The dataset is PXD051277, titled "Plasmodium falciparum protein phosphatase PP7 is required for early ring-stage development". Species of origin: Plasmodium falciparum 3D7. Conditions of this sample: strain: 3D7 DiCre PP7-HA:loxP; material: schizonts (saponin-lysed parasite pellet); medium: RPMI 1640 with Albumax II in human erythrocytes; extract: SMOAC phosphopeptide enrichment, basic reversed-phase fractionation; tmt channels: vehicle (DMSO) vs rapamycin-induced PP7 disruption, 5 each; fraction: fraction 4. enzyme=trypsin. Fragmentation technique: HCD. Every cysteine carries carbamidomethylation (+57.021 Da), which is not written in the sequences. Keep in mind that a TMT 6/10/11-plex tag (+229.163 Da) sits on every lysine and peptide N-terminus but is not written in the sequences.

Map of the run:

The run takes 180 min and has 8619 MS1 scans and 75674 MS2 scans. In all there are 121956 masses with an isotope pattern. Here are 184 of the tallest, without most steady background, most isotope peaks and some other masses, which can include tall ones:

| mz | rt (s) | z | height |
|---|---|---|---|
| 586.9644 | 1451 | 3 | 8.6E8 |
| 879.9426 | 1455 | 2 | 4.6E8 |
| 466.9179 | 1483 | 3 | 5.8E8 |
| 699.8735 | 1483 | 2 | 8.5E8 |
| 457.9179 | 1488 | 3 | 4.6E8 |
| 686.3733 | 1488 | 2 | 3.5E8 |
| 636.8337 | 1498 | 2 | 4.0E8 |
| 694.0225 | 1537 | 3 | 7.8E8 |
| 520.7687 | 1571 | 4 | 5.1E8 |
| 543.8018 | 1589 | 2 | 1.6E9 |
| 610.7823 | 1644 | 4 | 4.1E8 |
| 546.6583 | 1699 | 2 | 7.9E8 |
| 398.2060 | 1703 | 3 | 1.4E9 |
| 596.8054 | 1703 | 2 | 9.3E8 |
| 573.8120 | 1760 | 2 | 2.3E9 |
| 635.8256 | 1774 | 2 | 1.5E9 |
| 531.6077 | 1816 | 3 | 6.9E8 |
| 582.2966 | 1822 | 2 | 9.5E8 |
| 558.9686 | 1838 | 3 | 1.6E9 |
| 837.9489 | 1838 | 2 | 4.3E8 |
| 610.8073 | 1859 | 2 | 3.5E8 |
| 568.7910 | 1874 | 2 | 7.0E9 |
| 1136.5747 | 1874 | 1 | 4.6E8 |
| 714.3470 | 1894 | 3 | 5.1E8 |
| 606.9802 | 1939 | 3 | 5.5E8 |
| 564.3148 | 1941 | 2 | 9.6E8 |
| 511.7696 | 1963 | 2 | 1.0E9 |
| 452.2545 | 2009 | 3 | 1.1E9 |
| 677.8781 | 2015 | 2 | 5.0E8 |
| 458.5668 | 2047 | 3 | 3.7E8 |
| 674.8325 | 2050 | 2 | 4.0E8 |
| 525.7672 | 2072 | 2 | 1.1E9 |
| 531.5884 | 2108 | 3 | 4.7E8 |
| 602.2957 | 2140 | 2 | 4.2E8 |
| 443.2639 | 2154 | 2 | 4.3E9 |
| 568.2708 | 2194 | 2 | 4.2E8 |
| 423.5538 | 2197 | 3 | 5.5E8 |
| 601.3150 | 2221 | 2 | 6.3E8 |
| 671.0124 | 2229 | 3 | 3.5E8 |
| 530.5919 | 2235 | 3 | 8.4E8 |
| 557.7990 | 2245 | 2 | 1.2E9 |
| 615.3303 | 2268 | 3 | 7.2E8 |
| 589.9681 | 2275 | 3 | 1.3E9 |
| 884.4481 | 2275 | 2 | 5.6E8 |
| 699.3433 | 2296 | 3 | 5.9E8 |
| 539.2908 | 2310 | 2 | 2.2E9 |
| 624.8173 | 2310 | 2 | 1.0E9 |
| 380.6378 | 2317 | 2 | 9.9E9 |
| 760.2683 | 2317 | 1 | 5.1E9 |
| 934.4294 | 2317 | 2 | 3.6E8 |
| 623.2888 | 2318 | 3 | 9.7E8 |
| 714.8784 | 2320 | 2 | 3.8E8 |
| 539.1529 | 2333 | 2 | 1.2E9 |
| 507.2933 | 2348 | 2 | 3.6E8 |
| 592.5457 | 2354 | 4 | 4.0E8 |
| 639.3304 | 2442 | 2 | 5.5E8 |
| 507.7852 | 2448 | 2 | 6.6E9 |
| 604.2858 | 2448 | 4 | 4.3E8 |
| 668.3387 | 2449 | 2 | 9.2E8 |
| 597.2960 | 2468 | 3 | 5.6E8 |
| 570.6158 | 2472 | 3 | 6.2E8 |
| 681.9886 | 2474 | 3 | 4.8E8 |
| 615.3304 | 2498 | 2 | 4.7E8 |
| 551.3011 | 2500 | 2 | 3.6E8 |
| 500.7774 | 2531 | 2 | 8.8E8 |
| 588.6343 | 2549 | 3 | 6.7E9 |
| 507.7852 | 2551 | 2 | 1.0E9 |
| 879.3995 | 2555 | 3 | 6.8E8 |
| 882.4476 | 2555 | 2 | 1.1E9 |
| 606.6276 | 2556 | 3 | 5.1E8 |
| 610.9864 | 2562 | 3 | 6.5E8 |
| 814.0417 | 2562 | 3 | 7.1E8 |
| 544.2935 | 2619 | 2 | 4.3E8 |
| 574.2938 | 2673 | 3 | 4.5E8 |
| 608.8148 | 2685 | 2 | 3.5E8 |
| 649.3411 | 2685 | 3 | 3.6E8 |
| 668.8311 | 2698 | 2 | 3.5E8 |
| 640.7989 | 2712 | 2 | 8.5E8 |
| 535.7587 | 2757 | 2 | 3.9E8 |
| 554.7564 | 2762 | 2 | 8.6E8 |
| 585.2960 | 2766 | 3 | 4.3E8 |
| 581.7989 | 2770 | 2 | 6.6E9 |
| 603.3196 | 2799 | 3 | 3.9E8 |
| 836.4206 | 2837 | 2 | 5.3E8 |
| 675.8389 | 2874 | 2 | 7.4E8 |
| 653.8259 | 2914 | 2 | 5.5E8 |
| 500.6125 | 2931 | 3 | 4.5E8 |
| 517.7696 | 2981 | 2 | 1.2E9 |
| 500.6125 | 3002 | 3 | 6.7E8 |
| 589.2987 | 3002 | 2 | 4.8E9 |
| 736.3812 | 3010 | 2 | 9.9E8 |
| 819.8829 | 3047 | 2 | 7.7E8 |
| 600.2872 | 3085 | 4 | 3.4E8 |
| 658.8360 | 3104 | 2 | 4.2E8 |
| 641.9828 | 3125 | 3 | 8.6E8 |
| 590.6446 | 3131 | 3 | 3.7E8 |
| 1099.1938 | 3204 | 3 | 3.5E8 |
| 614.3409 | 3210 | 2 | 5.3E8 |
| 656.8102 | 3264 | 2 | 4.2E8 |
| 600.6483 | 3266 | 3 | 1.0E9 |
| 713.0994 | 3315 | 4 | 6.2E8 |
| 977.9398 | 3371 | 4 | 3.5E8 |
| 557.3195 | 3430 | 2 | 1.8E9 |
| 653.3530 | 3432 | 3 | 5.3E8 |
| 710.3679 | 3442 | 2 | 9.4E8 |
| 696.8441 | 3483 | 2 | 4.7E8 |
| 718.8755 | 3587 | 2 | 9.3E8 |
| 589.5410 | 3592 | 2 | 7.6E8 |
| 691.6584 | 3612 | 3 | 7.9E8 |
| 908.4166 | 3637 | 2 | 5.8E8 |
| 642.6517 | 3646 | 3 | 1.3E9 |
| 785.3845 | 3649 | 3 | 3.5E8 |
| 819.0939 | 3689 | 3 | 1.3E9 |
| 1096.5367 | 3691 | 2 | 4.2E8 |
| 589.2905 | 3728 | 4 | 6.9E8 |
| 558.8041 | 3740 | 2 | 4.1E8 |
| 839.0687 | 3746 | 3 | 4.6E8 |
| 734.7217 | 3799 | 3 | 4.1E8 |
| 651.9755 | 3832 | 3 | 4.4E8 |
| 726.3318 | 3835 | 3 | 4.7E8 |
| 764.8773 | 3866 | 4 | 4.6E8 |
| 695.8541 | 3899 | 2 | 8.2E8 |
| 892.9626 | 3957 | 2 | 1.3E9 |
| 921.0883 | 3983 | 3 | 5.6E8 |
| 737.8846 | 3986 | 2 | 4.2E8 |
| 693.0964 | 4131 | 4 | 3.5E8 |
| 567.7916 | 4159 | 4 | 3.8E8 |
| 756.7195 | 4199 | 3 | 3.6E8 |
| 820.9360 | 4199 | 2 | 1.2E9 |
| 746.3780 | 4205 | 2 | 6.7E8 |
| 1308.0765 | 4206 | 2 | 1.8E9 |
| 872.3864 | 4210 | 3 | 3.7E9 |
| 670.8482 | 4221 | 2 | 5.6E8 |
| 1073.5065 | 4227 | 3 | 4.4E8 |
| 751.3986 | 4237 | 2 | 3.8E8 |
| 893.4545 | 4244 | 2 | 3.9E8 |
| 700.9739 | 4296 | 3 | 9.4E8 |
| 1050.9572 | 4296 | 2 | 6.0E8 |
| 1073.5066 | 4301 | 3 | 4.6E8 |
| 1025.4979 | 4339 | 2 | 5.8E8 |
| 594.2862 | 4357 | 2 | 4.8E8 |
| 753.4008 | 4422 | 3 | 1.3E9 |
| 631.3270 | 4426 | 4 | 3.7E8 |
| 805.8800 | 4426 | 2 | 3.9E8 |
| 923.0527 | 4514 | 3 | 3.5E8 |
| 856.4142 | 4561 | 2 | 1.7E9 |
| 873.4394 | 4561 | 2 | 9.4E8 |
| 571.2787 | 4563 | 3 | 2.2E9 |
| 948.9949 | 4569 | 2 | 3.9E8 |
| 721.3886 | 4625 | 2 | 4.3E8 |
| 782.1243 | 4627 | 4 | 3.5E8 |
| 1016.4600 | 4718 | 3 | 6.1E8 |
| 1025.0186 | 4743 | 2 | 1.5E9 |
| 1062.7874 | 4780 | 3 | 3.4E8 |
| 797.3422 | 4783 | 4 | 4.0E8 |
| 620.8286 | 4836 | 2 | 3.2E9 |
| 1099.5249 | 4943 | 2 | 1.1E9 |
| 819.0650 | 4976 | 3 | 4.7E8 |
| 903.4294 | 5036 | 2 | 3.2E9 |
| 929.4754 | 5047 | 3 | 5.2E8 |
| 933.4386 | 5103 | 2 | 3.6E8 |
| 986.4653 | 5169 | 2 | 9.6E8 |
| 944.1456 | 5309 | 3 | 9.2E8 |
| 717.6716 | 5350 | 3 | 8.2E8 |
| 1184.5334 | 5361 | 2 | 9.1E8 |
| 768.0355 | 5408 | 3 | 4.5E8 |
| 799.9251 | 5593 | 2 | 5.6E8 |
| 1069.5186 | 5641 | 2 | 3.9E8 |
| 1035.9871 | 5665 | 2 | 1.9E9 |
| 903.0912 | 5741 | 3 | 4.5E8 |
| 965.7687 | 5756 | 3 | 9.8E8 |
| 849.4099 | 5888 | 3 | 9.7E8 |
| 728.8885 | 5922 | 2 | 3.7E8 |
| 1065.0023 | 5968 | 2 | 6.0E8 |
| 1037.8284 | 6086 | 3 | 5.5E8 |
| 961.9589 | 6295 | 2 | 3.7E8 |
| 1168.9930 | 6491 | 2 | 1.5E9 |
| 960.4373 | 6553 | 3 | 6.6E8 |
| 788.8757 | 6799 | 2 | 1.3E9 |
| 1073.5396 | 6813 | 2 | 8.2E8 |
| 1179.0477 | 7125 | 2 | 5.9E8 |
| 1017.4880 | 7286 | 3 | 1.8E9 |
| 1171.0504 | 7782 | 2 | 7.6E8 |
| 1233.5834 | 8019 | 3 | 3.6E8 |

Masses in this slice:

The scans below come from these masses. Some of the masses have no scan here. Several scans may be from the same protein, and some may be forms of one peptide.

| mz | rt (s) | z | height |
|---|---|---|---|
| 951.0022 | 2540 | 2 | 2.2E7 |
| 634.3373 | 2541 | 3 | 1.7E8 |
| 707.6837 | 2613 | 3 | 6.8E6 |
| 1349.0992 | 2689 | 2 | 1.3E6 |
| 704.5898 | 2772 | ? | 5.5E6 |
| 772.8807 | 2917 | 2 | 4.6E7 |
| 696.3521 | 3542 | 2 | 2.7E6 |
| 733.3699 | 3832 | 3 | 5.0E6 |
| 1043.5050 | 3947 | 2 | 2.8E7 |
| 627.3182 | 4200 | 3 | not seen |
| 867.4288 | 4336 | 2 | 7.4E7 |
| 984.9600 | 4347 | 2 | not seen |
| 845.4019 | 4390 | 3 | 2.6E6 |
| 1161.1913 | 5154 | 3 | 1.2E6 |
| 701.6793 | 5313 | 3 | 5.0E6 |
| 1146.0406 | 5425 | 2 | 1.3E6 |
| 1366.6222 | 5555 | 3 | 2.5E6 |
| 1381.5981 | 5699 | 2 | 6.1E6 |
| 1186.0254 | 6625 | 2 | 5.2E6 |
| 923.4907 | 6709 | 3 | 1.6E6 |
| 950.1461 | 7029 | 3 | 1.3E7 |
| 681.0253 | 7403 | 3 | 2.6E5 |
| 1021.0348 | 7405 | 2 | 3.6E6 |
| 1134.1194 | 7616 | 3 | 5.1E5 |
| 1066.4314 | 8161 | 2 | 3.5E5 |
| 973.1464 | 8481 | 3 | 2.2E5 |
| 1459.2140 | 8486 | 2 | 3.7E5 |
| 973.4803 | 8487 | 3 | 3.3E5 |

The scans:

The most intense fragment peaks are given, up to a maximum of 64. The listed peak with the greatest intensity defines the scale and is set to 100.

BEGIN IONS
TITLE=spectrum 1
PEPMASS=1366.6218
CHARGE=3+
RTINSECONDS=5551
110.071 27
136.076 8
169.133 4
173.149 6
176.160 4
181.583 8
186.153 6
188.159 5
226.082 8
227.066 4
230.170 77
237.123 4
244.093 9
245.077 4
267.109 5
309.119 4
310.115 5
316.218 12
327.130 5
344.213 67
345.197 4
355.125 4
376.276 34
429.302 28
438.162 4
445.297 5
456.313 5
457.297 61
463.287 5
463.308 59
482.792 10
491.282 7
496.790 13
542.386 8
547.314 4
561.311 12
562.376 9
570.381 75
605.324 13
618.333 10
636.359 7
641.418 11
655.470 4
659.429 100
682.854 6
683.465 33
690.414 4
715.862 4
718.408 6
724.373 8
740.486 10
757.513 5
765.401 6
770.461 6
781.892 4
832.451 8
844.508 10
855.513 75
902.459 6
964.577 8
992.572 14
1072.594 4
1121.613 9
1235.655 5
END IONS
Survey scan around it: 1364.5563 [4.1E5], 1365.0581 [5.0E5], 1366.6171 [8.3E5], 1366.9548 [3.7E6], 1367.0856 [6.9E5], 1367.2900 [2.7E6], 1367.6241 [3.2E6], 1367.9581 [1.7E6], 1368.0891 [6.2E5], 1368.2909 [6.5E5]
Suggested sequence: NILIGDHENET[+79.9663]NEETYEDENELDNNGQPVSK 0.80; else NILIGDHENETNEET[+79.9663]YEDENELDNNGQPVSK 0.10; else NILIGDHENETNEETY[+79.9663]EDENELDNNGQPVSK 0.05
The doubt is over which residue is modified.
Source protein: Protein GCN20 (PF3D7_1121700, Q8IIE9)
Ions assigned, assuming the first: immonium H = 110.07 | immonium Y = 136.08 | internal EN-H2O = 226.08 | internal ED-H2O = 227.07 | cleaved tag = 230.17 | internal EN = 244.09 | internal ED = 245.08 | internal HE = 267.11 | internal GDH = 310.12 | a1 = 316.22 | b1 = 344.21 | y1 = 376.28 | a2 = 429.30 | y2-H2O = 445.30 | b2 = 457.30 | y2 = 463.31 | b7++ = 496.79 | a3 = 542.39 | b8++ = 561.31 | y3 = 562.38 | b3 = 570.38 | b9++ = 618.33 | y4-H2O = 641.42 | a4 = 655.47 | y4 = 659.43 | b10++ = 682.85 | b4 = 683.47 | b11-H3PO4++ = 724.37 | b5 = 740.49 | y5-NH3 = 770.46 | y6 = 844.51 | b6 = 855.51 | a7 = 964.58 | b7 = 992.57 | y8 = 1072.59 | b8 = 1121.61 | b9 = 1235.66

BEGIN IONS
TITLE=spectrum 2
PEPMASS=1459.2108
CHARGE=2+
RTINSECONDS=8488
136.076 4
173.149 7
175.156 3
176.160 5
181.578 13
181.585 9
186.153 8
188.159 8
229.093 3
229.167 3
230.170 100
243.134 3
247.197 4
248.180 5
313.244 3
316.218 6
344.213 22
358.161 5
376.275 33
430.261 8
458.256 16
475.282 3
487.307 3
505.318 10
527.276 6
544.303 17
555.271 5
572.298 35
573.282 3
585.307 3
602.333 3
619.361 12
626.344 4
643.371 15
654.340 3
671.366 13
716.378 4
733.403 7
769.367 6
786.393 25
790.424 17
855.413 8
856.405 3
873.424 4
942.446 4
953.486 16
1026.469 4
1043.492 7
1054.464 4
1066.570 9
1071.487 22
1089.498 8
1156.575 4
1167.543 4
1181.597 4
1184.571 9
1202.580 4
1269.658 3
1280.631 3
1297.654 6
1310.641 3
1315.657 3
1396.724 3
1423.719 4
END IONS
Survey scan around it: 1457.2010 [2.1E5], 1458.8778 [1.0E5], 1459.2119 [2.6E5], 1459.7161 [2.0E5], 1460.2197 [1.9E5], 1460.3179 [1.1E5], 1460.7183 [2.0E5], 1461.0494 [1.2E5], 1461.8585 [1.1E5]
Suggested sequence: NNNVDSS[+79.9663]EILVLEDIYGNNEK 0.95
Source protein: Uncharacterized protein (PF3D7_1217700, Q8I5N1)
Ions assigned: immonium Y = 136.08 | internal NN = 229.09 | cleaved tag = 230.17 | internal EI = 243.13 | a1 = 316.22 | b1 = 344.21 | internal LED = 358.16 | y1 = 376.28 | a2 = 430.26 | b2 = 458.26 | y2-H2O = 487.31 | y2 = 505.32 | a3 = 544.30 | b3-NH3 = 555.27 | b3 = 572.30 | y3-NH3 = 602.33 | y3 = 619.36 | a4 = 643.37 | b4-NH3 = 654.34 | b4 = 671.37 | y4-NH3 = 716.38 | y4 = 733.40 | b5-NH3 = 769.37 | b5 = 786.39 | y5 = 790.42 | b6-H2O = 855.41 | b6-NH3 = 856.41 | b6 = 873.42 | b7-H3PO4 = 942.45 | y6 = 953.49 | y7 = 1066.57 | b8-H3PO4 = 1071.49 | y8 = 1181.60 | b9-H3PO4 = 1184.57 | b10-H3PO4 = 1297.65 | y9 = 1310.64 | b11-H3PO4 = 1396.72 | y10 = 1423.72

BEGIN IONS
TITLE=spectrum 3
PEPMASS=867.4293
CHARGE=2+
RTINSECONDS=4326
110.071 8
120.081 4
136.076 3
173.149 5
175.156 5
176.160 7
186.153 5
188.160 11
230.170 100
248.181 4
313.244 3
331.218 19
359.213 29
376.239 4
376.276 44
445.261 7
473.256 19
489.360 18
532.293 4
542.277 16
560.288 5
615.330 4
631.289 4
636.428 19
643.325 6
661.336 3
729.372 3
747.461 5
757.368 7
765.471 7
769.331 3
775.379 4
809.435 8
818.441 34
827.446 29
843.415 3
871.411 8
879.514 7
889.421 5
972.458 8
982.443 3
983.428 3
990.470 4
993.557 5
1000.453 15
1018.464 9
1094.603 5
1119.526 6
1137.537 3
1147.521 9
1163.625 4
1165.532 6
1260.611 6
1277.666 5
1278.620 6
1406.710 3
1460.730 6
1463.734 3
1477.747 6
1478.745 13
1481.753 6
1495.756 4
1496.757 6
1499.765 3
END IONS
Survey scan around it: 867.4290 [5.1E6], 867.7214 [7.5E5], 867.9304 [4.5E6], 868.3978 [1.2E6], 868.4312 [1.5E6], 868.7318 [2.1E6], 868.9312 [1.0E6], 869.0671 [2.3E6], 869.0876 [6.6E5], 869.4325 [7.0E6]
Suggested sequence: ENS[+79.9663]TNNEFLK 0.55; else ENST[+79.9663]NNEFLK 0.45
The doubt is over which residue is modified.
Source protein: Uncharacterized protein (PF3D7_1033300, Q8IJ75)
Ions assigned, assuming the first: immonium F = 120.08 | cleaved tag = 230.17 | a1 = 331.22 | b1 = 359.21 | y1 = 376.28 | a2 = 445.26 | b2 = 473.26 | y2 = 489.36 | b3-H3PO4 = 542.28 | y3 = 636.43 | b4-H3PO4 = 643.33 | y4-H2O = 747.46 | b5-H3PO4 = 757.37 | y4 = 765.47 | parent-H3PO4++ = 818.44 | b6-H3PO4 = 871.41 | y5 = 879.51 | y6 = 993.56 | b7-H3PO4 = 1000.45 | y7 = 1094.60 | b8-H3PO4 = 1147.52 | y8-H3PO4 = 1163.63 | b9-H3PO4 = 1260.61 | y9-H3PO4 = 1277.67

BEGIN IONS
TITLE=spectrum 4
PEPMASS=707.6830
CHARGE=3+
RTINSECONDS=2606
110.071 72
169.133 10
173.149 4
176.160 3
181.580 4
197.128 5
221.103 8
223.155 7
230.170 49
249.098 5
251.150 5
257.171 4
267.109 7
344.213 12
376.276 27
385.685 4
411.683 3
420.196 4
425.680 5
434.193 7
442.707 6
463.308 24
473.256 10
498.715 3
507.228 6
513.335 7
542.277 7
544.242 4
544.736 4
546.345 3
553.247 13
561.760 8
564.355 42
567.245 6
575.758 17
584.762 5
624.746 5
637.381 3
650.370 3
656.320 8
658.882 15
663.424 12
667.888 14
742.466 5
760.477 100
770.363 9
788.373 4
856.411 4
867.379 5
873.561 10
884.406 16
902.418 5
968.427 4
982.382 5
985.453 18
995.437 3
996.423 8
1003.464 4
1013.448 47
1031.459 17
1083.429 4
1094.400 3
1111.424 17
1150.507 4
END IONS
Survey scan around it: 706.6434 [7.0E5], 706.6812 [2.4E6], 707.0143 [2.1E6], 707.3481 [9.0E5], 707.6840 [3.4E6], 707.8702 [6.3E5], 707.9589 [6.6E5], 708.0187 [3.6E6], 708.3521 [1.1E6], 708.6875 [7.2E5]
Suggested sequence: NES[+79.9663]NNNEHLPVTSK 0.99
Source protein: Protein SOC1, putative (PF3D7_0418100, Q8I1Q6)
Ions assigned: immonium H = 110.07 | internal PV-CO = 169.13 | internal PV = 197.13 | y2-H2O++ = 223.16 | cleaved tag = 230.17 | internal EH-H2O = 249.10 | internal HL = 251.15 | internal EH = 267.11 | b1 = 344.21 | y1 = 376.28 | y2 = 463.31 | b2 = 473.26 | b3-H3PO4 = 542.28 | y3-H2O = 546.35 | y3 = 564.36 | b8-H3PO4++ = 575.76 | b8++ = 624.75 | b4-H3PO4 = 656.32 | y4 = 663.42 | y5-H2O = 742.47 | y5 = 760.48 | b5-H3PO4 = 770.36 | y6 = 873.56 | b6-H3PO4 = 884.41 | b6 = 982.38 | b7-H3PO4 = 1013.45 | a7 = 1083.43 | b7-NH3 = 1094.40 | b7 = 1111.42 | b8-H3PO4 = 1150.51

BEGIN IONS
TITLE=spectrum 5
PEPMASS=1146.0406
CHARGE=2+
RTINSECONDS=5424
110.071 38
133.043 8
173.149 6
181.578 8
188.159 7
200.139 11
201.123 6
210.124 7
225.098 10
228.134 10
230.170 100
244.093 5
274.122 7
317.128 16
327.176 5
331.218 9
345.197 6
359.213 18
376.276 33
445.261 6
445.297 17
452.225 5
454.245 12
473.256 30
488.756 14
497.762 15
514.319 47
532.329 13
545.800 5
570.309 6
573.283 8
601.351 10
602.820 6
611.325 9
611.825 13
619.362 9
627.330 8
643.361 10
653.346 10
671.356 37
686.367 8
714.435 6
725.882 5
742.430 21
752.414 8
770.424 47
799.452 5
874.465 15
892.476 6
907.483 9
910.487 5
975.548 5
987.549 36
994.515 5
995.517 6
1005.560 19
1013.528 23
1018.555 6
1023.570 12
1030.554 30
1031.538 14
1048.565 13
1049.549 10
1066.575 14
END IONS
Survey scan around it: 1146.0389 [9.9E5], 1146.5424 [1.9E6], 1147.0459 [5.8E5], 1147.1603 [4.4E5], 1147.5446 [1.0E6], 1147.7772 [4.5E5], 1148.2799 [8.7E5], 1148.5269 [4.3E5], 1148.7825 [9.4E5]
Suggested sequence: ENPTVHSLNIDS[+79.9663]SVENLN 0.45; else ENPTVHSLNIDSS[+79.9663]VENLN 0.40
The doubt is over which residue is modified.
Source protein: GTP cyclohydrolase 1 (PF3D7_1224000, Q8I5H7)
Ions assigned, assuming the first: immonium H = 110.07 | y2-H2O = 228.13 | cleaved tag = 230.17 | a1 = 331.22 | b1 = 359.21 | a2 = 445.26 | internal HSLN = 452.23 | b2 = 473.26 | b3 = 570.31 | b9++ = 611.33 | a4 = 643.36 | b4-H2O = 653.35 | b4 = 671.36 | a5 = 742.43 | b5-H2O = 752.41 | b5 = 770.42 | b6 = 907.48 | b7 = 994.52

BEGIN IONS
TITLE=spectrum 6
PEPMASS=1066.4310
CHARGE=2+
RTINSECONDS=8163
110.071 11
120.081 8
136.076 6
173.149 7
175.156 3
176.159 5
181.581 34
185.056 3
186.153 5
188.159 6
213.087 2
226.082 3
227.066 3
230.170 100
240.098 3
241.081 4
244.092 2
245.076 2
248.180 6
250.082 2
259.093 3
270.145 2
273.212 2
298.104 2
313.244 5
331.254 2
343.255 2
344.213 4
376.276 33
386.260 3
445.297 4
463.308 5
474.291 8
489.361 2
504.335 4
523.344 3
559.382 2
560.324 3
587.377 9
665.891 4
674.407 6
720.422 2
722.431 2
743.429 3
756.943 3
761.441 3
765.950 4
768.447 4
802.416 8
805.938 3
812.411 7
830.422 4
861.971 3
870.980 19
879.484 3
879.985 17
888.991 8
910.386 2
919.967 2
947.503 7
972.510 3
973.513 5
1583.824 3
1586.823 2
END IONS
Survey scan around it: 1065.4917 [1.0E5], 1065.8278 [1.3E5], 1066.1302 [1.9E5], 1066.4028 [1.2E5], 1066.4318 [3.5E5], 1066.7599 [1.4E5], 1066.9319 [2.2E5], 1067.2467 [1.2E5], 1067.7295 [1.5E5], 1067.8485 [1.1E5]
Suggested sequence: unassigned

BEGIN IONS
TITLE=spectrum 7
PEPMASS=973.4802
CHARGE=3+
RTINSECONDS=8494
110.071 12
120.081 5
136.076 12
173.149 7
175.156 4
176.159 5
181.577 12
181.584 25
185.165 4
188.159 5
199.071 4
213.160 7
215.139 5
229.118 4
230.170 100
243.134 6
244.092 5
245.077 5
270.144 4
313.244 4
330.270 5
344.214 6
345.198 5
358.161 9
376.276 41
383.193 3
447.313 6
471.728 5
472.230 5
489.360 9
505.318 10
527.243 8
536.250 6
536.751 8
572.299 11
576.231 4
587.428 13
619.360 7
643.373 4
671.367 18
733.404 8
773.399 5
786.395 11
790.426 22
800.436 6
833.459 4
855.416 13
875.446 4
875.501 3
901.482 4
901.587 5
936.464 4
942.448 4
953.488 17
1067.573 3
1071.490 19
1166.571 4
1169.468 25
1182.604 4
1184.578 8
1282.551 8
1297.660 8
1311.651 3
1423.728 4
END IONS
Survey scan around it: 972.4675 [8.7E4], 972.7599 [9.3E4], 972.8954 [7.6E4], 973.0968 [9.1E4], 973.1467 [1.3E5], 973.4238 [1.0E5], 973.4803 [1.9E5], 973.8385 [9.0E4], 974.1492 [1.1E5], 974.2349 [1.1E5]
Suggested sequence: NNNVDS[+79.9663]SEILVLEDIYGNNEK as its M+1 isotope 0.85; else NNNVDSS[+79.9663]EILVLEDIYGNNEK as its M+1 isotope 0.10
The doubt is over which residue is modified.
Source protein: Uncharacterized protein (PF3D7_1217700, Q8I5N1)
Ions assigned, assuming the first: immonium Y = 136.08 | internal LV-CO = 185.17 | internal LV = 213.16 | internal EI-CO = 215.14 | internal DI = 229.12 | cleaved tag = 230.17 | internal EI = 243.13 | internal NE = 244.09 | internal ED = 245.08 | b1 = 344.21 | internal LED = 358.16 | y1 = 376.28 | y2 = 505.32 | b3 = 572.30 | y3 = 619.36 | a4 = 643.37 | b4 = 671.37 | y4 = 733.40 | y5-NH3 = 773.40 | b5 = 786.40 | y5 = 790.43 | b6-H3PO4 = 855.42 | y6-NH3 = 936.46 | b7-H3PO4 = 942.45 | y6 = 953.49 | b8-H3PO4 = 1071.49 | b8 = 1169.47 | b9-H3PO4 = 1184.58 | b9 = 1282.55 | b10-H3PO4 = 1297.66 | y10 = 1423.73

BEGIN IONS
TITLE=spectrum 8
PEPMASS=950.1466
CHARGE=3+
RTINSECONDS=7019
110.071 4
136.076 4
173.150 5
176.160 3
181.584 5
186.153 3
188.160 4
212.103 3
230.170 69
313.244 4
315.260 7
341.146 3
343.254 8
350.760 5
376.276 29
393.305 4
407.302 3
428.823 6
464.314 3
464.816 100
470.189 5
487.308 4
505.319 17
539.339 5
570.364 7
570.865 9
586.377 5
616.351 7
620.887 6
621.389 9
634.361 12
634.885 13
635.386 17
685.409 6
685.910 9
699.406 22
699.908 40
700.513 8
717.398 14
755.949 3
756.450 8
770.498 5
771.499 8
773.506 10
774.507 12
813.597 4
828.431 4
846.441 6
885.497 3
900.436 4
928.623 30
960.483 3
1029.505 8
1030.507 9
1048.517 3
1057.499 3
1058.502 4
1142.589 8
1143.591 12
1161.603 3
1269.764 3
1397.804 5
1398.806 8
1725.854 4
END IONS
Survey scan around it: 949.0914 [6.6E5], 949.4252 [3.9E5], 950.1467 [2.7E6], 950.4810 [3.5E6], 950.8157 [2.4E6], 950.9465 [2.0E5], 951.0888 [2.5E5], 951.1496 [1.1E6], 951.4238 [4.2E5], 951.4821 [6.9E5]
Suggested sequence: IKLDPNEEILS[+79.9663]NET[+79.9663]EEK 0.99
Source protein: Protein GCN20 (PF3D7_1121700, Q8IIE9)
Ions assigned: internal PN = 212.10 | cleaved tag = 230.17 | a1 = 315.26 | internal PNE = 341.15 | b1 = 343.25 | b2++ = 350.76 | y1 = 376.28 | b3++ = 407.30 | b4++ = 464.82 | internal PNEE = 470.19 | y2-H2O = 487.31 | y2 = 505.32 | b6++ = 570.36 | b6++ iso1 = 570.87 | internal KLD = 586.38 | y3-H2O = 616.35 | y3 = 634.36 | b7++ = 634.89 | b7++ iso1 = 635.39 | b8++ = 699.41 | b2 = 700.51 | y4-H3PO4 = 717.40 | b9++ = 755.95 | b3 = 813.60 | y5-H3PO4 = 846.44 | b4 = 928.62 | y6-H3PO4 = 960.48 | b8 = 1397.80 | b8 iso1 = 1398.81

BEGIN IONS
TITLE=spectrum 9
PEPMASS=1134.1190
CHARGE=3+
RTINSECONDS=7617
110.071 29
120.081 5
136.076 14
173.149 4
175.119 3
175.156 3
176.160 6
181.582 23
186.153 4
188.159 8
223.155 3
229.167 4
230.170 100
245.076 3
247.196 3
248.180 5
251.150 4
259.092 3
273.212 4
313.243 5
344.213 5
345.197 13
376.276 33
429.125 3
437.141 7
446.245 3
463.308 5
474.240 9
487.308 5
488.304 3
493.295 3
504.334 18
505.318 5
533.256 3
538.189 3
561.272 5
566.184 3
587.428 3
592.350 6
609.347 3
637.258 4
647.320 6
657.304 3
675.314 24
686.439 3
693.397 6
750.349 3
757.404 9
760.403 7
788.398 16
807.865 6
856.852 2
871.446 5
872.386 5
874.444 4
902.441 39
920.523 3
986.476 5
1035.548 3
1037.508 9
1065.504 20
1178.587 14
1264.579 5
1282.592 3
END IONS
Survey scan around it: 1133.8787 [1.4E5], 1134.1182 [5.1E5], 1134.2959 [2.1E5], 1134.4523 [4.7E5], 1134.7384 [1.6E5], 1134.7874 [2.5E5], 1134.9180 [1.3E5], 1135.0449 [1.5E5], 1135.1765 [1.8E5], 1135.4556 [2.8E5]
Suggested sequence: DESNLNYLHS[+79.9663]DDEVFMDNS[+79.9663]S[+79.9663]DQK 0.98
Source protein: PH domain-containing protein (PF3D7_1141300, Q8IHV2)
Ions assigned: immonium H = 110.07 | immonium F = 120.08 | immonium Y = 136.08 | internal LH-CO = 223.16 | cleaved tag = 230.17 | internal DE = 245.08 | internal LH = 251.15 | b1 = 345.20 | y1 = 376.28 | a2 = 446.25 | b2 = 474.24 | y2-NH3 = 487.31 | y2 = 504.33 | b3 = 561.27 | a4 = 647.32 | b4-H2O = 657.30 | b4 = 675.31 | b11-H3PO4++ = 750.35 | a5 = 760.40 | b5 = 788.40 | b12-H3PO4++ = 807.87 | b12++ = 856.85 | b13-H3PO4++ = 872.39 | a6 = 874.44 | b6 = 902.44 | a7 = 1037.51 | b7 = 1065.50 | b8 = 1178.59

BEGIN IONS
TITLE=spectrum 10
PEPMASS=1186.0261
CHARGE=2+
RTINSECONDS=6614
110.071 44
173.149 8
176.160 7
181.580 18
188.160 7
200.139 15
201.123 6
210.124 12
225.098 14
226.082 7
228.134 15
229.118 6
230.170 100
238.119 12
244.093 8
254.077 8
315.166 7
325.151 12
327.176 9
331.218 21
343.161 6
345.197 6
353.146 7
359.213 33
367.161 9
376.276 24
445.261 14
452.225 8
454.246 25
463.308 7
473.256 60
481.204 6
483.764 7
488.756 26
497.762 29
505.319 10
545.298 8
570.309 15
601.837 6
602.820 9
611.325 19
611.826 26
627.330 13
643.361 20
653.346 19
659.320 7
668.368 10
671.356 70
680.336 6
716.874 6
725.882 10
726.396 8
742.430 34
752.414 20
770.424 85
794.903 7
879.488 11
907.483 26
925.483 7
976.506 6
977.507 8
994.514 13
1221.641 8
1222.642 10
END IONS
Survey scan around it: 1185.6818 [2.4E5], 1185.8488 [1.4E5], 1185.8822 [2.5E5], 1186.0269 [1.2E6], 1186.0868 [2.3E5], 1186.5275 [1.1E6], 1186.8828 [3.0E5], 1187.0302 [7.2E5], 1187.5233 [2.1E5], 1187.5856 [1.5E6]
Suggested sequence: ENPTVHSLNIDS[+79.9663]S[+79.9663]VENLN 0.90
Source protein: GTP cyclohydrolase 1 (PF3D7_1224000, Q8I5H7)
Ions assigned: immonium H = 110.07 | internal TV = 201.12 | internal HS = 225.10 | internal EN-H2O = 226.08 | y2-H2O = 228.13 | y2-NH3 = 229.12 | cleaved tag = 230.17 | internal EN = 244.09 | internal SLN = 315.17 | a1 = 331.22 | y3-NH3 = 343.16 | b1 = 359.21 | a2 = 445.26 | internal HSLN = 452.23 | b2 = 473.26 | b3 = 570.31 | b9++ = 611.33 | b9++ iso1 = 611.83 | a4 = 643.36 | b4-H2O = 653.35 | b4 = 671.36 | b11-NH3++ = 716.87 | a5 = 742.43 | b5-H2O = 752.41 | b5 = 770.42 | a6 = 879.49 | b6 = 907.48 | b7-H2O = 976.51 | b7-H2O iso1 = 977.51 | b7 = 994.51 | b9 = 1221.64 | b9 iso1 = 1222.64

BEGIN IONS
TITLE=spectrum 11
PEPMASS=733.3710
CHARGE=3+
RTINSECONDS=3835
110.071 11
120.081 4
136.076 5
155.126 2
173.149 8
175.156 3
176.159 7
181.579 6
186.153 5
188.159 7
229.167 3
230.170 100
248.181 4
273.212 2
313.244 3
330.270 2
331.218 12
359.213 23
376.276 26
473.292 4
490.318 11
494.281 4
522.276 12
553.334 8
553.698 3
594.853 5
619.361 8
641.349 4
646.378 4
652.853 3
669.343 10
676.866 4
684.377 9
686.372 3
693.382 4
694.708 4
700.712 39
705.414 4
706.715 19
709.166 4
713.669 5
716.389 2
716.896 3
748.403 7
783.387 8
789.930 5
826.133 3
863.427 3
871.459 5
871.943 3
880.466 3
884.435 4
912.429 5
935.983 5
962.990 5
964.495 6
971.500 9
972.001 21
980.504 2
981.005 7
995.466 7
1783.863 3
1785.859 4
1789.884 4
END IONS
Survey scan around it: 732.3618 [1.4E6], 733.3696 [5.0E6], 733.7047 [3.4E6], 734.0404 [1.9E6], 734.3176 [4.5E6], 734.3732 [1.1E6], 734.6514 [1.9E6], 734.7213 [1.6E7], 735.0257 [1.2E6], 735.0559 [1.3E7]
Suggested sequence: EYFNET[+79.9663]KEENK 0.99
Source protein: GTP cyclohydrolase 1 (PF3D7_1224000, Q8I5H7)
Ions assigned: immonium F = 120.08 | immonium Y = 136.08 | cleaved tag = 230.17 | a1 = 331.22 | b1 = 359.21 | y1 = 376.28 | y2-NH3 = 473.29 | y2 = 490.32 | a2 = 494.28 | b2 = 522.28 | y5++ = 553.33 | y6-H3PO4++ = 594.85 | y3 = 619.36 | a3 = 641.35 | b3 = 669.34 | b7-H3PO4++ = 676.87 | parent-H3PO4+++ = 700.71 | y8-H3PO4++ = 716.39 | y8-H3PO4++ iso1 = 716.90 | y4 = 748.40 | b4 = 783.39 | y9-H3PO4++ = 789.93 | y10-H3PO4++ = 871.46 | a5 = 884.44 | b5 = 912.43 | b6-H3PO4 = 995.47

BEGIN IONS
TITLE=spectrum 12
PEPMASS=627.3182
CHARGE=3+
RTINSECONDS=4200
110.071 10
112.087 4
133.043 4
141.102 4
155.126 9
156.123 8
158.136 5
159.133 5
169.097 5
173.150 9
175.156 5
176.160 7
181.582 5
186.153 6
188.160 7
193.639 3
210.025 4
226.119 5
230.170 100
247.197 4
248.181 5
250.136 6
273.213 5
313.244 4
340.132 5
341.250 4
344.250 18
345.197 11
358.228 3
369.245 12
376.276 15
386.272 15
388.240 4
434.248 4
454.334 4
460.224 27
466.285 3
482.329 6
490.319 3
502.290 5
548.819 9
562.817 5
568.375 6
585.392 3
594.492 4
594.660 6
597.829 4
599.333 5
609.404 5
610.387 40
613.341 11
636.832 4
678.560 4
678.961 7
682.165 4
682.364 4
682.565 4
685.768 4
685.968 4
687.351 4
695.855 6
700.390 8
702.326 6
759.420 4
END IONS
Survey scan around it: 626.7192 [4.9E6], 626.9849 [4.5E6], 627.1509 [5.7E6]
Suggested sequence: unassigned

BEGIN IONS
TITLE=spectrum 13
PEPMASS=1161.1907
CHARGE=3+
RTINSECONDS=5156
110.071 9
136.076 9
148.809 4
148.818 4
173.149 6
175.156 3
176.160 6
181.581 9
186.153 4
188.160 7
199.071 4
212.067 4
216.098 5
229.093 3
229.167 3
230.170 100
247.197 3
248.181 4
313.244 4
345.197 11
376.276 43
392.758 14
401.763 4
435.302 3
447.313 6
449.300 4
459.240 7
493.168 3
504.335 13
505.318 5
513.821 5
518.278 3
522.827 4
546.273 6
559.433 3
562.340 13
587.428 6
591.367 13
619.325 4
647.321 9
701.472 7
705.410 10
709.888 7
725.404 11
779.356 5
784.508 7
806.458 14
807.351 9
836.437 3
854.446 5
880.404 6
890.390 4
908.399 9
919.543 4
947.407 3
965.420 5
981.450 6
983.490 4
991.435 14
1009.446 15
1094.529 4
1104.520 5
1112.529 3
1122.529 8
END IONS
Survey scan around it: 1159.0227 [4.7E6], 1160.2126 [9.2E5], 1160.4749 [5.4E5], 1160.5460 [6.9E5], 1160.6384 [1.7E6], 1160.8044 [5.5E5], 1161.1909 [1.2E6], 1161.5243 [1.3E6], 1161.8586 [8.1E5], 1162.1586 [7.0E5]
Suggested sequence: DNSTCTTILS[+79.9663]NNEMNTNDNNLTNSGAK 0.65; else DNSTCTTILSNNEMNT[+79.9663]NDNNLTNSGAK 0.30
The doubt is over which residue is modified.
Source protein: PH domain-containing protein (PF3D7_1141300, Q8IHV2)
Ions assigned, assuming the first: internal SGA = 216.10 | cleaved tag = 230.17 | b1 = 345.20 | y1 = 376.28 | y2 = 447.31 | b2 = 459.24 | y3 = 504.34 | a3 = 518.28 | b3 = 546.27 | y4 = 591.37 | a4 = 619.33 | b4 = 647.32 | y5 = 705.41 | a5 = 779.36 | y6 = 806.46 | b5 = 807.35 | a6 = 880.40 | b6-H2O = 890.39 | b6 = 908.40 | y7 = 919.54 | a7 = 981.45 | b7-H2O = 991.44 | b7 = 1009.45 | a8 = 1094.53 | b8-H2O = 1104.52 | b8 = 1122.53

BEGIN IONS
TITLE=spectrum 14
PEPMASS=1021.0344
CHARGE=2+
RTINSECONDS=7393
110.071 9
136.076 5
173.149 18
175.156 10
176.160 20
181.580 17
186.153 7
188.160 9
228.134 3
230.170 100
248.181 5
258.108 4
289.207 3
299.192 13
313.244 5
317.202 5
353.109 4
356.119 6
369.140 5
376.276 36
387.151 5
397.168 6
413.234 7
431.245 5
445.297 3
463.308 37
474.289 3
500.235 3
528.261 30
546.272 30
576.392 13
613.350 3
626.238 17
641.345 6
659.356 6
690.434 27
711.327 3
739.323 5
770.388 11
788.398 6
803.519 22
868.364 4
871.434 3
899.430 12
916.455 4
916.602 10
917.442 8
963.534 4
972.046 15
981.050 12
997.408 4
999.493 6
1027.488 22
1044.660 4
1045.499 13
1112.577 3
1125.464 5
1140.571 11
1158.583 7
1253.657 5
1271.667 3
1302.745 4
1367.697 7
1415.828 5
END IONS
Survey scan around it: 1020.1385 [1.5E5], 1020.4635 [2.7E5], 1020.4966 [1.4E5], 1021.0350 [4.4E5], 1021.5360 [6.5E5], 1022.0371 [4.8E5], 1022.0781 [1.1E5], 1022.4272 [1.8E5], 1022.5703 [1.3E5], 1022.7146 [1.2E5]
Suggested sequence: S[+79.9663]NDIEEQIINISK 0.99
Source protein: GTP cyclohydrolase 1 (PF3D7_1224000, Q8I5H7)
Ions assigned: internal IN = 228.13 | cleaved tag = 230.17 | internal EQ = 258.11 | internal EEQ-H2O = 369.14 | y1 = 376.28 | internal EEQ = 387.15 | b1 = 397.17 | b2-H3PO4 = 413.23 | y2-H2O = 445.30 | y2 = 463.31 | internal IEEQ = 500.24 | b3-H3PO4 = 528.26 | y3 = 576.39 | b3 = 626.24 | b4-H3PO4 = 641.35 | y4 = 690.43 | a4 = 711.33 | b4 = 739.32 | b5-H3PO4 = 770.39 | y5 = 803.52 | b5 = 868.36 | b6-H3PO4 = 899.43 | y6 = 916.60 | parent-H3PO4++ = 972.05 | b6 = 997.41 | b7-H3PO4 = 1027.49 | y7 = 1044.66 | b7 = 1125.46 | b8-H3PO4 = 1140.57 | b9-H3PO4 = 1253.66 | y9 = 1302.75 | b10-H3PO4 = 1367.70 | y10 = 1415.83

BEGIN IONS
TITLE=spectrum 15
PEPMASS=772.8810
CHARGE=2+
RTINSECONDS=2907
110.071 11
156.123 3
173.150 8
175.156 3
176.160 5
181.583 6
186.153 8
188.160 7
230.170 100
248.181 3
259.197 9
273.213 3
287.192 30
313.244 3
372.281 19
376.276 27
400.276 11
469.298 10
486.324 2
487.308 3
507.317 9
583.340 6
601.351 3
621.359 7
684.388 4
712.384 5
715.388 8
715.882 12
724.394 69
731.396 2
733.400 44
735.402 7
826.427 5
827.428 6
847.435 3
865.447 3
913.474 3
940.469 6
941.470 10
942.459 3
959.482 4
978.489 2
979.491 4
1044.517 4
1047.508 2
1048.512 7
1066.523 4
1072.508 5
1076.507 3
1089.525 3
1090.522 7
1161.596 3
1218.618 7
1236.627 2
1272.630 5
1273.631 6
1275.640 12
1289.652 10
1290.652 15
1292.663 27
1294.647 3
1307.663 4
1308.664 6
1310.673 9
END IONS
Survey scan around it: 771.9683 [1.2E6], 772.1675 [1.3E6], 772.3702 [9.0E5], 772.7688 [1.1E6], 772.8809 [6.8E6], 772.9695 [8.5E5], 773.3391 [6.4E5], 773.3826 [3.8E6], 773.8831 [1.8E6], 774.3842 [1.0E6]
Suggested sequence: GIS[+79.9663]NENNMK 0.99
Source protein: PH domain-containing protein (PF3D7_1141300, Q8IHV2)
Ions assigned: cleaved tag = 230.17 | a1 = 259.20 | b1 = 287.19 | a2 = 372.28 | y1 = 376.28 | b2 = 400.28 | b3-H3PO4 = 469.30 | y2 = 507.32 | b4-H3PO4 = 583.34 | y3 = 621.36 | b5-H3PO4 = 712.38 | y4 = 735.40 | b6-H3PO4 = 826.43 | b7-H3PO4 = 940.47 | y6 = 978.49 | y7-H3PO4 = 1047.51

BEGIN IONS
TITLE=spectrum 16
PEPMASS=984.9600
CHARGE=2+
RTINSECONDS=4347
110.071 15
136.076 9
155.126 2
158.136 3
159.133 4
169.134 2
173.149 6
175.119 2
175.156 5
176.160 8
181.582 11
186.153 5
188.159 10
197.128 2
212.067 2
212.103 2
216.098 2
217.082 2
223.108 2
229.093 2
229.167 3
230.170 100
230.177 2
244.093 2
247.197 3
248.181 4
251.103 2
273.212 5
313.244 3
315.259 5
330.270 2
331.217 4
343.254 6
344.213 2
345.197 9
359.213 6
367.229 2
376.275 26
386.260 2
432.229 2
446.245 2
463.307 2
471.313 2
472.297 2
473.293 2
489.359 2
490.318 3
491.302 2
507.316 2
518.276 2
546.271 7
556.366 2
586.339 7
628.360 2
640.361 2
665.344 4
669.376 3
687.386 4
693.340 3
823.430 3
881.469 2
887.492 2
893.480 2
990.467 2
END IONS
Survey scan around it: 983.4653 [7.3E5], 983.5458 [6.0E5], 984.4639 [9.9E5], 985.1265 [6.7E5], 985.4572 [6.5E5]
Suggested sequence: DSNFIS[+79.9663]N[+0.9840]NNYNK 0.90
Source protein: PH domain-containing protein (PF3D7_1141300, Q8IHV2)
Ions assigned: immonium Y = 136.08 | cleaved tag = 230.17 | b1 = 345.20 | y1 = 376.28 | b2 = 432.23 | y2-NH3 = 473.29 | y2 = 490.32 | a3 = 518.28 | b3 = 546.27 | a4 = 665.34 | b4 = 693.34 | y5 = 881.47 | b7-H3PO4 = 990.47

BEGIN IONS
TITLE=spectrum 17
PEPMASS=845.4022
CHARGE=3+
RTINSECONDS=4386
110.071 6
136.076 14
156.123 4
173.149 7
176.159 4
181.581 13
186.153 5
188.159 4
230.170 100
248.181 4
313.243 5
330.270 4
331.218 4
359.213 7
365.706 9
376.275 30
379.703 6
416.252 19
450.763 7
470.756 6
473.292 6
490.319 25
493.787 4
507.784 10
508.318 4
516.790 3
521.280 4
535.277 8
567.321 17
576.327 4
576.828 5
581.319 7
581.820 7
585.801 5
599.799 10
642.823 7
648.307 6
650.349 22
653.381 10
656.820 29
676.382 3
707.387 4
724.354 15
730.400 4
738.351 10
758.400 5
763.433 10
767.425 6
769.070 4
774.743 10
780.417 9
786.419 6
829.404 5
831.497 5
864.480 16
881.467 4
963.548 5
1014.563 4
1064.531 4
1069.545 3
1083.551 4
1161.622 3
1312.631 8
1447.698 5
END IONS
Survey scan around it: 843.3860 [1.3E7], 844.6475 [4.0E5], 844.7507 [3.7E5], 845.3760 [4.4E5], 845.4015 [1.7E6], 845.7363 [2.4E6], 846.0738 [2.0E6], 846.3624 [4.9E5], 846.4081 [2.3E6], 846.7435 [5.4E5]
Relative to scan 16, this peptide measures about 565.28 Da heavier. Recurring here: scan 16's y1, y2 and y5.
Suggested sequence: EKDS[+79.9663]NFIS[+79.9663]NNNYNK 0.99
Source protein: PH domain-containing protein (PF3D7_1141300, Q8IHV2)
Ions assigned: immonium Y = 136.08 | cleaved tag = 230.17 | a1 = 331.22 | b1 = 359.21 | y1 = 376.28 | b3++ = 416.25 | b4-H3PO4++ = 450.76 | y2-NH3 = 473.29 | y2 = 490.32 | b5-H3PO4++ = 507.78 | b6-H3PO4++ = 581.32 | b6-H3PO4++ iso1 = 581.82 | y3 = 653.38 | y4 = 767.43 | b3 = 831.50 | y5 = 881.47 | b5-H3PO4 = 1014.56 | y7-H3PO4 = 1064.53 | b6-H3PO4 = 1161.62

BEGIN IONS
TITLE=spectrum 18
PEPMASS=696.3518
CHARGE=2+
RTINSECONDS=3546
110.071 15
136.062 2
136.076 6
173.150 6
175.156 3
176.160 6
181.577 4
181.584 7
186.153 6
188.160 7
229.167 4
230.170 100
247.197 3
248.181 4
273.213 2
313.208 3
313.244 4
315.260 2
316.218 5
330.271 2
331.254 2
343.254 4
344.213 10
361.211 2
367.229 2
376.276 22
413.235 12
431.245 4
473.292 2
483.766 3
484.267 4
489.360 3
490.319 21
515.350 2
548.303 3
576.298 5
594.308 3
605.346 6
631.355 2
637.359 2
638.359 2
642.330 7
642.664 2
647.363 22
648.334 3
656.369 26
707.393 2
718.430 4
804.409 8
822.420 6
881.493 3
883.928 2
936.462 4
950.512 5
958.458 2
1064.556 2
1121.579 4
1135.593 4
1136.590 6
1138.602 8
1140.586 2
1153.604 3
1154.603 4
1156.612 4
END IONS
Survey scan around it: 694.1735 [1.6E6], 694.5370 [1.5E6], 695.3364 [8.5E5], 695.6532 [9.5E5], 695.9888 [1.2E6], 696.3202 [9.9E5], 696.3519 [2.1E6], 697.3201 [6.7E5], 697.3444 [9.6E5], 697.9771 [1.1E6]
Suggested sequence: NS[+79.9663]YLDNK 0.99
Source protein: PH domain-containing protein (PF3D7_1141300, Q8IHV2)
Ions assigned: immonium Y = 136.08 | cleaved tag = 230.17 | a1 = 316.22 | b1 = 344.21 | y1 = 376.28 | b2-H3PO4 = 413.24 | y2-NH3 = 473.29 | y2 = 490.32 | b3-H3PO4 = 576.30 | y3 = 605.35 | parent-H3PO4++ = 647.36 | y4 = 718.43 | b5-H3PO4 = 804.41 | y5 = 881.49 | y6-H3PO4 = 950.51

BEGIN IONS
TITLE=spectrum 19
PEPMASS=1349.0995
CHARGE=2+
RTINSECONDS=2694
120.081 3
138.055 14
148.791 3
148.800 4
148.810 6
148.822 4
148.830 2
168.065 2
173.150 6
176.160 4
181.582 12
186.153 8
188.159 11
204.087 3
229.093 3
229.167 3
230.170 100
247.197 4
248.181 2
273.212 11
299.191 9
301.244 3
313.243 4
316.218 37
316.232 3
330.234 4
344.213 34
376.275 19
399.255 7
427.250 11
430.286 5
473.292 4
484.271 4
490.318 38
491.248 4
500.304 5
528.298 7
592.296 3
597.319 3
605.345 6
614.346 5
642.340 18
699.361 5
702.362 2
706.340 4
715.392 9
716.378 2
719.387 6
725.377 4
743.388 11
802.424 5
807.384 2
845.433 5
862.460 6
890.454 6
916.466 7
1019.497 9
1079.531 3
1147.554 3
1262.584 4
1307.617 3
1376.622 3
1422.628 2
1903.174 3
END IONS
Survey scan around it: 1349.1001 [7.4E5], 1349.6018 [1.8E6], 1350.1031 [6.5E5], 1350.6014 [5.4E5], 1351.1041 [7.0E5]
Suggested sequence: NM[+15.9949]TNTFEQDNNYNM[+15.9949]NDNK 0.99
Source protein: GTP cyclohydrolase 1 (PF3D7_1224000, Q8I5H7)
Ions assigned: immonium F = 120.08 | cleaved tag = 230.17 | a1 = 316.22 | b1 = 344.21 | y1 = 376.28 | b2-CH4SO = 427.25 | y2-NH3 = 473.29 | y2 = 490.32 | b2 = 491.25 | b3-CH4SO = 528.30 | b3 = 592.30 | y3 = 605.35 | b4-CH4SO = 642.34 | y4-NH3 = 702.36 | b4 = 706.34 | y4 = 719.39 | b5-CH4SO = 743.39 | y5-CH4SO = 802.42 | b5 = 807.38 | b6-CH4SO = 890.45 | y6-CH4SO = 916.47 | b7-CH4SO = 1019.50 | y7-CH4SO = 1079.53 | b8-CH4SO = 1147.55 | b9-CH4SO = 1262.58 | y9-CH4SO = 1307.62 | b10-CH4SO = 1376.62

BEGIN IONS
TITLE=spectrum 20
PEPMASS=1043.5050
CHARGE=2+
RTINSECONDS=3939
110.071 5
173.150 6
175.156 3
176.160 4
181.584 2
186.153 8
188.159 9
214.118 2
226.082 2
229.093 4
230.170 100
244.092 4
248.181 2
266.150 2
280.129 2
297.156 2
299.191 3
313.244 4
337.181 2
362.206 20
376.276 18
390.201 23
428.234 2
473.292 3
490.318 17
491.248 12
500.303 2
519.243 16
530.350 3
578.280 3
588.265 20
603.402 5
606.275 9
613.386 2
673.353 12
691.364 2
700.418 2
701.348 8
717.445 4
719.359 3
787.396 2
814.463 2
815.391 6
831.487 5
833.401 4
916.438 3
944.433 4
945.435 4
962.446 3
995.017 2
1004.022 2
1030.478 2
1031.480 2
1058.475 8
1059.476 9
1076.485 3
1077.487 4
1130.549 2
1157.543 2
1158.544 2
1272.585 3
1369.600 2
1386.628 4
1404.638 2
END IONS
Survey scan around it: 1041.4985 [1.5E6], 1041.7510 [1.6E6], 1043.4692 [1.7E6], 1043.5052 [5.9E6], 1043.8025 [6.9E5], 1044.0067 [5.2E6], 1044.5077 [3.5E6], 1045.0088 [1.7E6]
Suggested sequence: CES[+79.9663]INENVNNINK 0.99
Source protein: GTP cyclohydrolase 1 (PF3D7_1224000, Q8I5H7)
Ions assigned: internal NV = 214.12 | internal NE-H2O = 226.08 | internal NN = 229.09 | cleaved tag = 230.17 | internal NE = 244.09 | a1 = 362.21 | y1 = 376.28 | b1 = 390.20 | y2-NH3 = 473.29 | y2 = 490.32 | a2 = 491.25 | b2 = 519.24 | b3-H3PO4 = 588.27 | y3 = 603.40 | y4-NH3 = 700.42 | b4-H3PO4 = 701.35 | y4 = 717.45 | y5-NH3 = 814.46 | b5-H3PO4 = 815.39 | y5 = 831.49 | b6-H3PO4 = 944.43 | b6-H3PO4 iso1 = 945.44 | b7-H3PO4 = 1058.48 | b7-H3PO4 iso1 = 1059.48 | b8-H3PO4 = 1157.54 | b8-H3PO4 iso1 = 1158.54

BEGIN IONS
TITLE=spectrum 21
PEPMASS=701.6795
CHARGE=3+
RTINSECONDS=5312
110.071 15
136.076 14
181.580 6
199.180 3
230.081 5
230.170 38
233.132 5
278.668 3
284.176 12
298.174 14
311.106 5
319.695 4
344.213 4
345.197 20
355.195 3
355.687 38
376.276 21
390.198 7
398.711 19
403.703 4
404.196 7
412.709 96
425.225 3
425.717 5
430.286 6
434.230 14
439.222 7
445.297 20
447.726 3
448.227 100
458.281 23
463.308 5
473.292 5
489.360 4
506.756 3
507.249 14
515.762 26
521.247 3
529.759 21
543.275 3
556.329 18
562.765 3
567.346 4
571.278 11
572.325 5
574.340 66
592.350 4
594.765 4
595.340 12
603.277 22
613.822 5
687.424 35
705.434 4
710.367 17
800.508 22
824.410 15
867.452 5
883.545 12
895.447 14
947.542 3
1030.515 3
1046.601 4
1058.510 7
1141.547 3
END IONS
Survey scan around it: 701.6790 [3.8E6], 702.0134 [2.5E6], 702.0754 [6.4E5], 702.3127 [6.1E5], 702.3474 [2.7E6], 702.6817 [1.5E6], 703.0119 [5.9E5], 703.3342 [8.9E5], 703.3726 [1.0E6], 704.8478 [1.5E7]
Suggested sequence: DLHDNAYM[+15.9949]LIES[+79.9663]K 0.99
Source protein: PH domain-containing protein (PF3D7_1141300, Q8IHV2)
Ions assigned: immonium H = 110.07 | immonium Y = 136.08 | cleaved tag = 230.17 | b3++ = 298.17 | internal YM[+15.9949] = 311.11 | y4-H3PO4++ = 344.21 | b1 = 345.20 | b4++ = 355.69 | y1 = 376.28 | b5-H2O++ = 403.70 | b5-NH3++ = 404.20 | b5++ = 412.71 | a2 = 430.29 | b6-H2O++ = 439.22 | y2-H3PO4 = 445.30 | b6++ = 448.23 | b2 = 458.28 | b7-NH3++ = 521.25 | b7++ = 529.76 | y2 = 543.28 | a3 = 567.35 | y3-H3PO4 = 574.34 | b8-NH3++ = 594.77 | b3 = 595.34 | b8++ = 603.28 | y4-H3PO4 = 687.42 | b4 = 710.37 | y5-H3PO4 = 800.51 | b5 = 824.41 | a6 = 867.45 | b6 = 895.45 | y6-H3PO4 = 947.54 | a7 = 1030.52 | b7 = 1058.51 | b8-CH4SO = 1141.55

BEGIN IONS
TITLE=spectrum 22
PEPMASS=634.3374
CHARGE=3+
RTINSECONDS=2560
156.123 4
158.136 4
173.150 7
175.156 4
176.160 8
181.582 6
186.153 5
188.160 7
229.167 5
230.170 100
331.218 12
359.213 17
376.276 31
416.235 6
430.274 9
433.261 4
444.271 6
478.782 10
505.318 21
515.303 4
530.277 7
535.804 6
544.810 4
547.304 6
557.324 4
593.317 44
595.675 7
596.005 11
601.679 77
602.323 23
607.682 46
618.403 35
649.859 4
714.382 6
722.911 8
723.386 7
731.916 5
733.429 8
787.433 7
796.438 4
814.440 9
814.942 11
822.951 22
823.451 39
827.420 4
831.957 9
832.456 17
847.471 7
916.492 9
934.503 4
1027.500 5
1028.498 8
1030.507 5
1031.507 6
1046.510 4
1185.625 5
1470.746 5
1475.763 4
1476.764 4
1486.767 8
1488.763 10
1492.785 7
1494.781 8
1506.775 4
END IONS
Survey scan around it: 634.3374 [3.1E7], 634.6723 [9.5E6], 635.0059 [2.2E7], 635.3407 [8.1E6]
Suggested sequence: EGNKS[+79.9663]NDIEK 0.99
Source protein: GTP cyclohydrolase 1 (PF3D7_1224000, Q8I5H7)
Ions assigned: cleaved tag = 230.17 | a1 = 331.22 | b1 = 359.21 | y1 = 376.28 | b2 = 416.24 | b4++ = 444.27 | b5-H3PO4++ = 478.78 | y2 = 505.32 | b3 = 530.28 | b6-H3PO4++ = 535.80 | b7-H3PO4++ = 593.32 | parent-H3PO4+++ = 601.68 | y3 = 618.40 | b8-H3PO4++ = 649.86 | b9-H3PO4++ = 714.38 | y9-H3PO4++ = 722.91 | y4 = 733.43 | y5 = 847.47 | y6-H3PO4 = 916.49 | b7-H3PO4 = 1185.63

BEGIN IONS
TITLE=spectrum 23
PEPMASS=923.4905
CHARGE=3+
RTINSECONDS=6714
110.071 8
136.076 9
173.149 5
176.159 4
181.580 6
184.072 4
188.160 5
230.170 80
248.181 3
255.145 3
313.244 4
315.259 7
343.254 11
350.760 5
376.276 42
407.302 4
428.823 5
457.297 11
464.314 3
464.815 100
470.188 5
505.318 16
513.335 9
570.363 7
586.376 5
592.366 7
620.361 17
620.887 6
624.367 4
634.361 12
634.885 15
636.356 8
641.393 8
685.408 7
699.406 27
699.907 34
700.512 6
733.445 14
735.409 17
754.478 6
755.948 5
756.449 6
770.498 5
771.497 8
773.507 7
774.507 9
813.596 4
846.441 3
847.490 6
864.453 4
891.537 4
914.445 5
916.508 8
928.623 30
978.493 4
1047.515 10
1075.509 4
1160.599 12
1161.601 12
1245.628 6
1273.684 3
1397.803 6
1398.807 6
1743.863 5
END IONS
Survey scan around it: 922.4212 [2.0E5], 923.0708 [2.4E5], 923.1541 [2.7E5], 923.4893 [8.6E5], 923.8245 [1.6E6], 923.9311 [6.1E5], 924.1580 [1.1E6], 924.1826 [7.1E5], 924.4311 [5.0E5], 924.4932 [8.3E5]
Against scan 8, the neutral mass is about 79.97 Da lighter. Shared peaks include that scan's b6++, b7++, b8, b8++, b9++, y1, y2 and y3.
Suggested sequence: IKLDPNEEILS[+79.9663]NETEEK 0.99
Source protein: Protein GCN20 (PF3D7_1121700, Q8IIE9)
Ions assigned: cleaved tag = 230.17 | a1 = 315.26 | b1 = 343.25 | b2++ = 350.76 | y1 = 376.28 | b3++ = 407.30 | b4++ = 464.82 | internal PNEE = 470.19 | y2 = 505.32 | b6++ = 570.36 | internal KLD = 586.38 | y3 = 634.36 | b7++ = 634.89 | b8++ = 699.41 | b8++ iso1 = 699.91 | b2 = 700.51 | y4 = 735.41 | b9++ = 755.95 | b9++ iso1 = 756.45 | b3 = 813.60 | y5-H2O = 846.44 | y5 = 864.45 | b4 = 928.62 | y6 = 978.49 | y7-H3PO4 = 1047.52 | y8-H3PO4 = 1160.60 | y8-H3PO4 iso1 = 1161.60 | y9-H3PO4 = 1273.68 | b8 = 1397.80 | b8 iso1 = 1398.81

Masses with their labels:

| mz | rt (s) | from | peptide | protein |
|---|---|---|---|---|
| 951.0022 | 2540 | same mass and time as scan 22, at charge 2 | EGNKS[+79.9663]NDIEK | GTP cyclohydrolase 1 (Q8I5H7) |
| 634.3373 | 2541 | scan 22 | EGNKS[+79.9663]NDIEK | GTP cyclohydrolase 1 (Q8I5H7) |
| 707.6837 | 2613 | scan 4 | NES[+79.9663]NNNEHLPVTSK | Protein SOC1, putative (Q8I1Q6) |
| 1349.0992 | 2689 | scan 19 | NM[+15.9949]TNTFEQDNNYNM[+15.9949]NDNK | GTP cyclohydrolase 1 (Q8I5H7) |
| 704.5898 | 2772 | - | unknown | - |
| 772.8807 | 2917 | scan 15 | GIS[+79.9663]NENNMK | PH domain-containing protein (Q8IHV2) |
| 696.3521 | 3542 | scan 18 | NS[+79.9663]YLDNK | PH domain-containing protein (Q8IHV2) |
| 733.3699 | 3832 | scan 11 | EYFNET[+79.9663]KEENK | GTP cyclohydrolase 1 (Q8I5H7) |
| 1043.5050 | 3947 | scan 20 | CES[+79.9663]INENVNNINK | GTP cyclohydrolase 1 (Q8I5H7) |
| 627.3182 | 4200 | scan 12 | unknown | - |
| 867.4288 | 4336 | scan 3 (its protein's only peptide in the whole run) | ENS[+79.9663]TNNEFLK (site uncertain) | Uncharacterized protein (Q8IJ75) (rests on one peptide) |
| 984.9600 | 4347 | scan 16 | DSNFIS[+79.9663]N[+0.9840]NNYNK | PH domain-containing protein (Q8IHV2) |
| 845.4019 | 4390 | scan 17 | EKDS[+79.9663]NFIS[+79.9663]NNNYNK | PH domain-containing protein (Q8IHV2) |
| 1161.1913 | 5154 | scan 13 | DNSTCTTILS[+79.9663]NNEMNTNDNNLTNSGAK (site uncertain) | PH domain-containing protein (Q8IHV2) |
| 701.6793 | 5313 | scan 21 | DLHDNAYM[+15.9949]LIES[+79.9663]K | PH domain-containing protein (Q8IHV2) |
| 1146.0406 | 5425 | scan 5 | ENPTVHSLNIDS[+79.9663]SVENLN (site uncertain) | GTP cyclohydrolase 1 (Q8I5H7) |
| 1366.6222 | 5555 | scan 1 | NILIGDHENET[+79.9663]NEETYEDENELDNNGQPVSK (site uncertain) | Protein GCN20 (Q8IIE9) |
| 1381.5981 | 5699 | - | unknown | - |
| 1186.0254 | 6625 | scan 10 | ENPTVHSLNIDS[+79.9663]S[+79.9663]VENLN | GTP cyclohydrolase 1 (Q8I5H7) |
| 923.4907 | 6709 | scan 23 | IKLDPNEEILS[+79.9663]NETEEK | Protein GCN20 (Q8IIE9) |
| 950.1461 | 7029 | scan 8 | IKLDPNEEILS[+79.9663]NET[+79.9663]EEK | Protein GCN20 (Q8IIE9) |
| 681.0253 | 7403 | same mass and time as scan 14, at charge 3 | S[+79.9663]NDIEEQIINISK | GTP cyclohydrolase 1 (Q8I5H7) |
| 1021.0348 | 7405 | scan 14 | S[+79.9663]NDIEEQIINISK | GTP cyclohydrolase 1 (Q8I5H7) |
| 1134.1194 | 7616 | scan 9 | DESNLNYLHS[+79.9663]DDEVFMDNS[+79.9663]S[+79.9663]DQK | PH domain-containing protein (Q8IHV2) |
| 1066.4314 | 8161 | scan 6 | unknown | - |
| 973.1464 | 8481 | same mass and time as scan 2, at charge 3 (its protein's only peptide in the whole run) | NNNVDSS[+79.9663]EILVLEDIYGNNEK | Uncharacterized protein (Q8I5N1) (rests on one peptide) |
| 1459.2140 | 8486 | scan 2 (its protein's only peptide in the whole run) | NNNVDSS[+79.9663]EILVLEDIYGNNEK | Uncharacterized protein (Q8I5N1) (rests on one peptide) |
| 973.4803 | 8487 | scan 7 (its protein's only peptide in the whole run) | NNNVDS[+79.9663]SEILVLEDIYGNNEK as its M+1 isotope (site uncertain) | Uncharacterized protein (Q8I5N1) (rests on one peptide) |

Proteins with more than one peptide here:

- Scans 1, 8 and 23: 2 peptides of Protein GCN20 (PF3D7_1121700, Q8IIE9). These scans cover residues 295-311 and 571-601 of its 815 residues.
- Scans 5, 10, 11, 14, 19, 20 and 22: 6 peptides of GTP cyclohydrolase 1 (PF3D7_1224000, Q8I5H7). These scans cover residues 88-105, 117-129, 145-165, 196-208 and 372-389 of its 389 residues.
- Scans 9, 13, 15, 16, 17, 18 and 21: 7 peptides of PH domain-containing protein (PF3D7_1141300, Q8IHV2). These scans cover residues 217-239, 288-301, 342-357, 432-458 and 491-503 of its 1012 residues.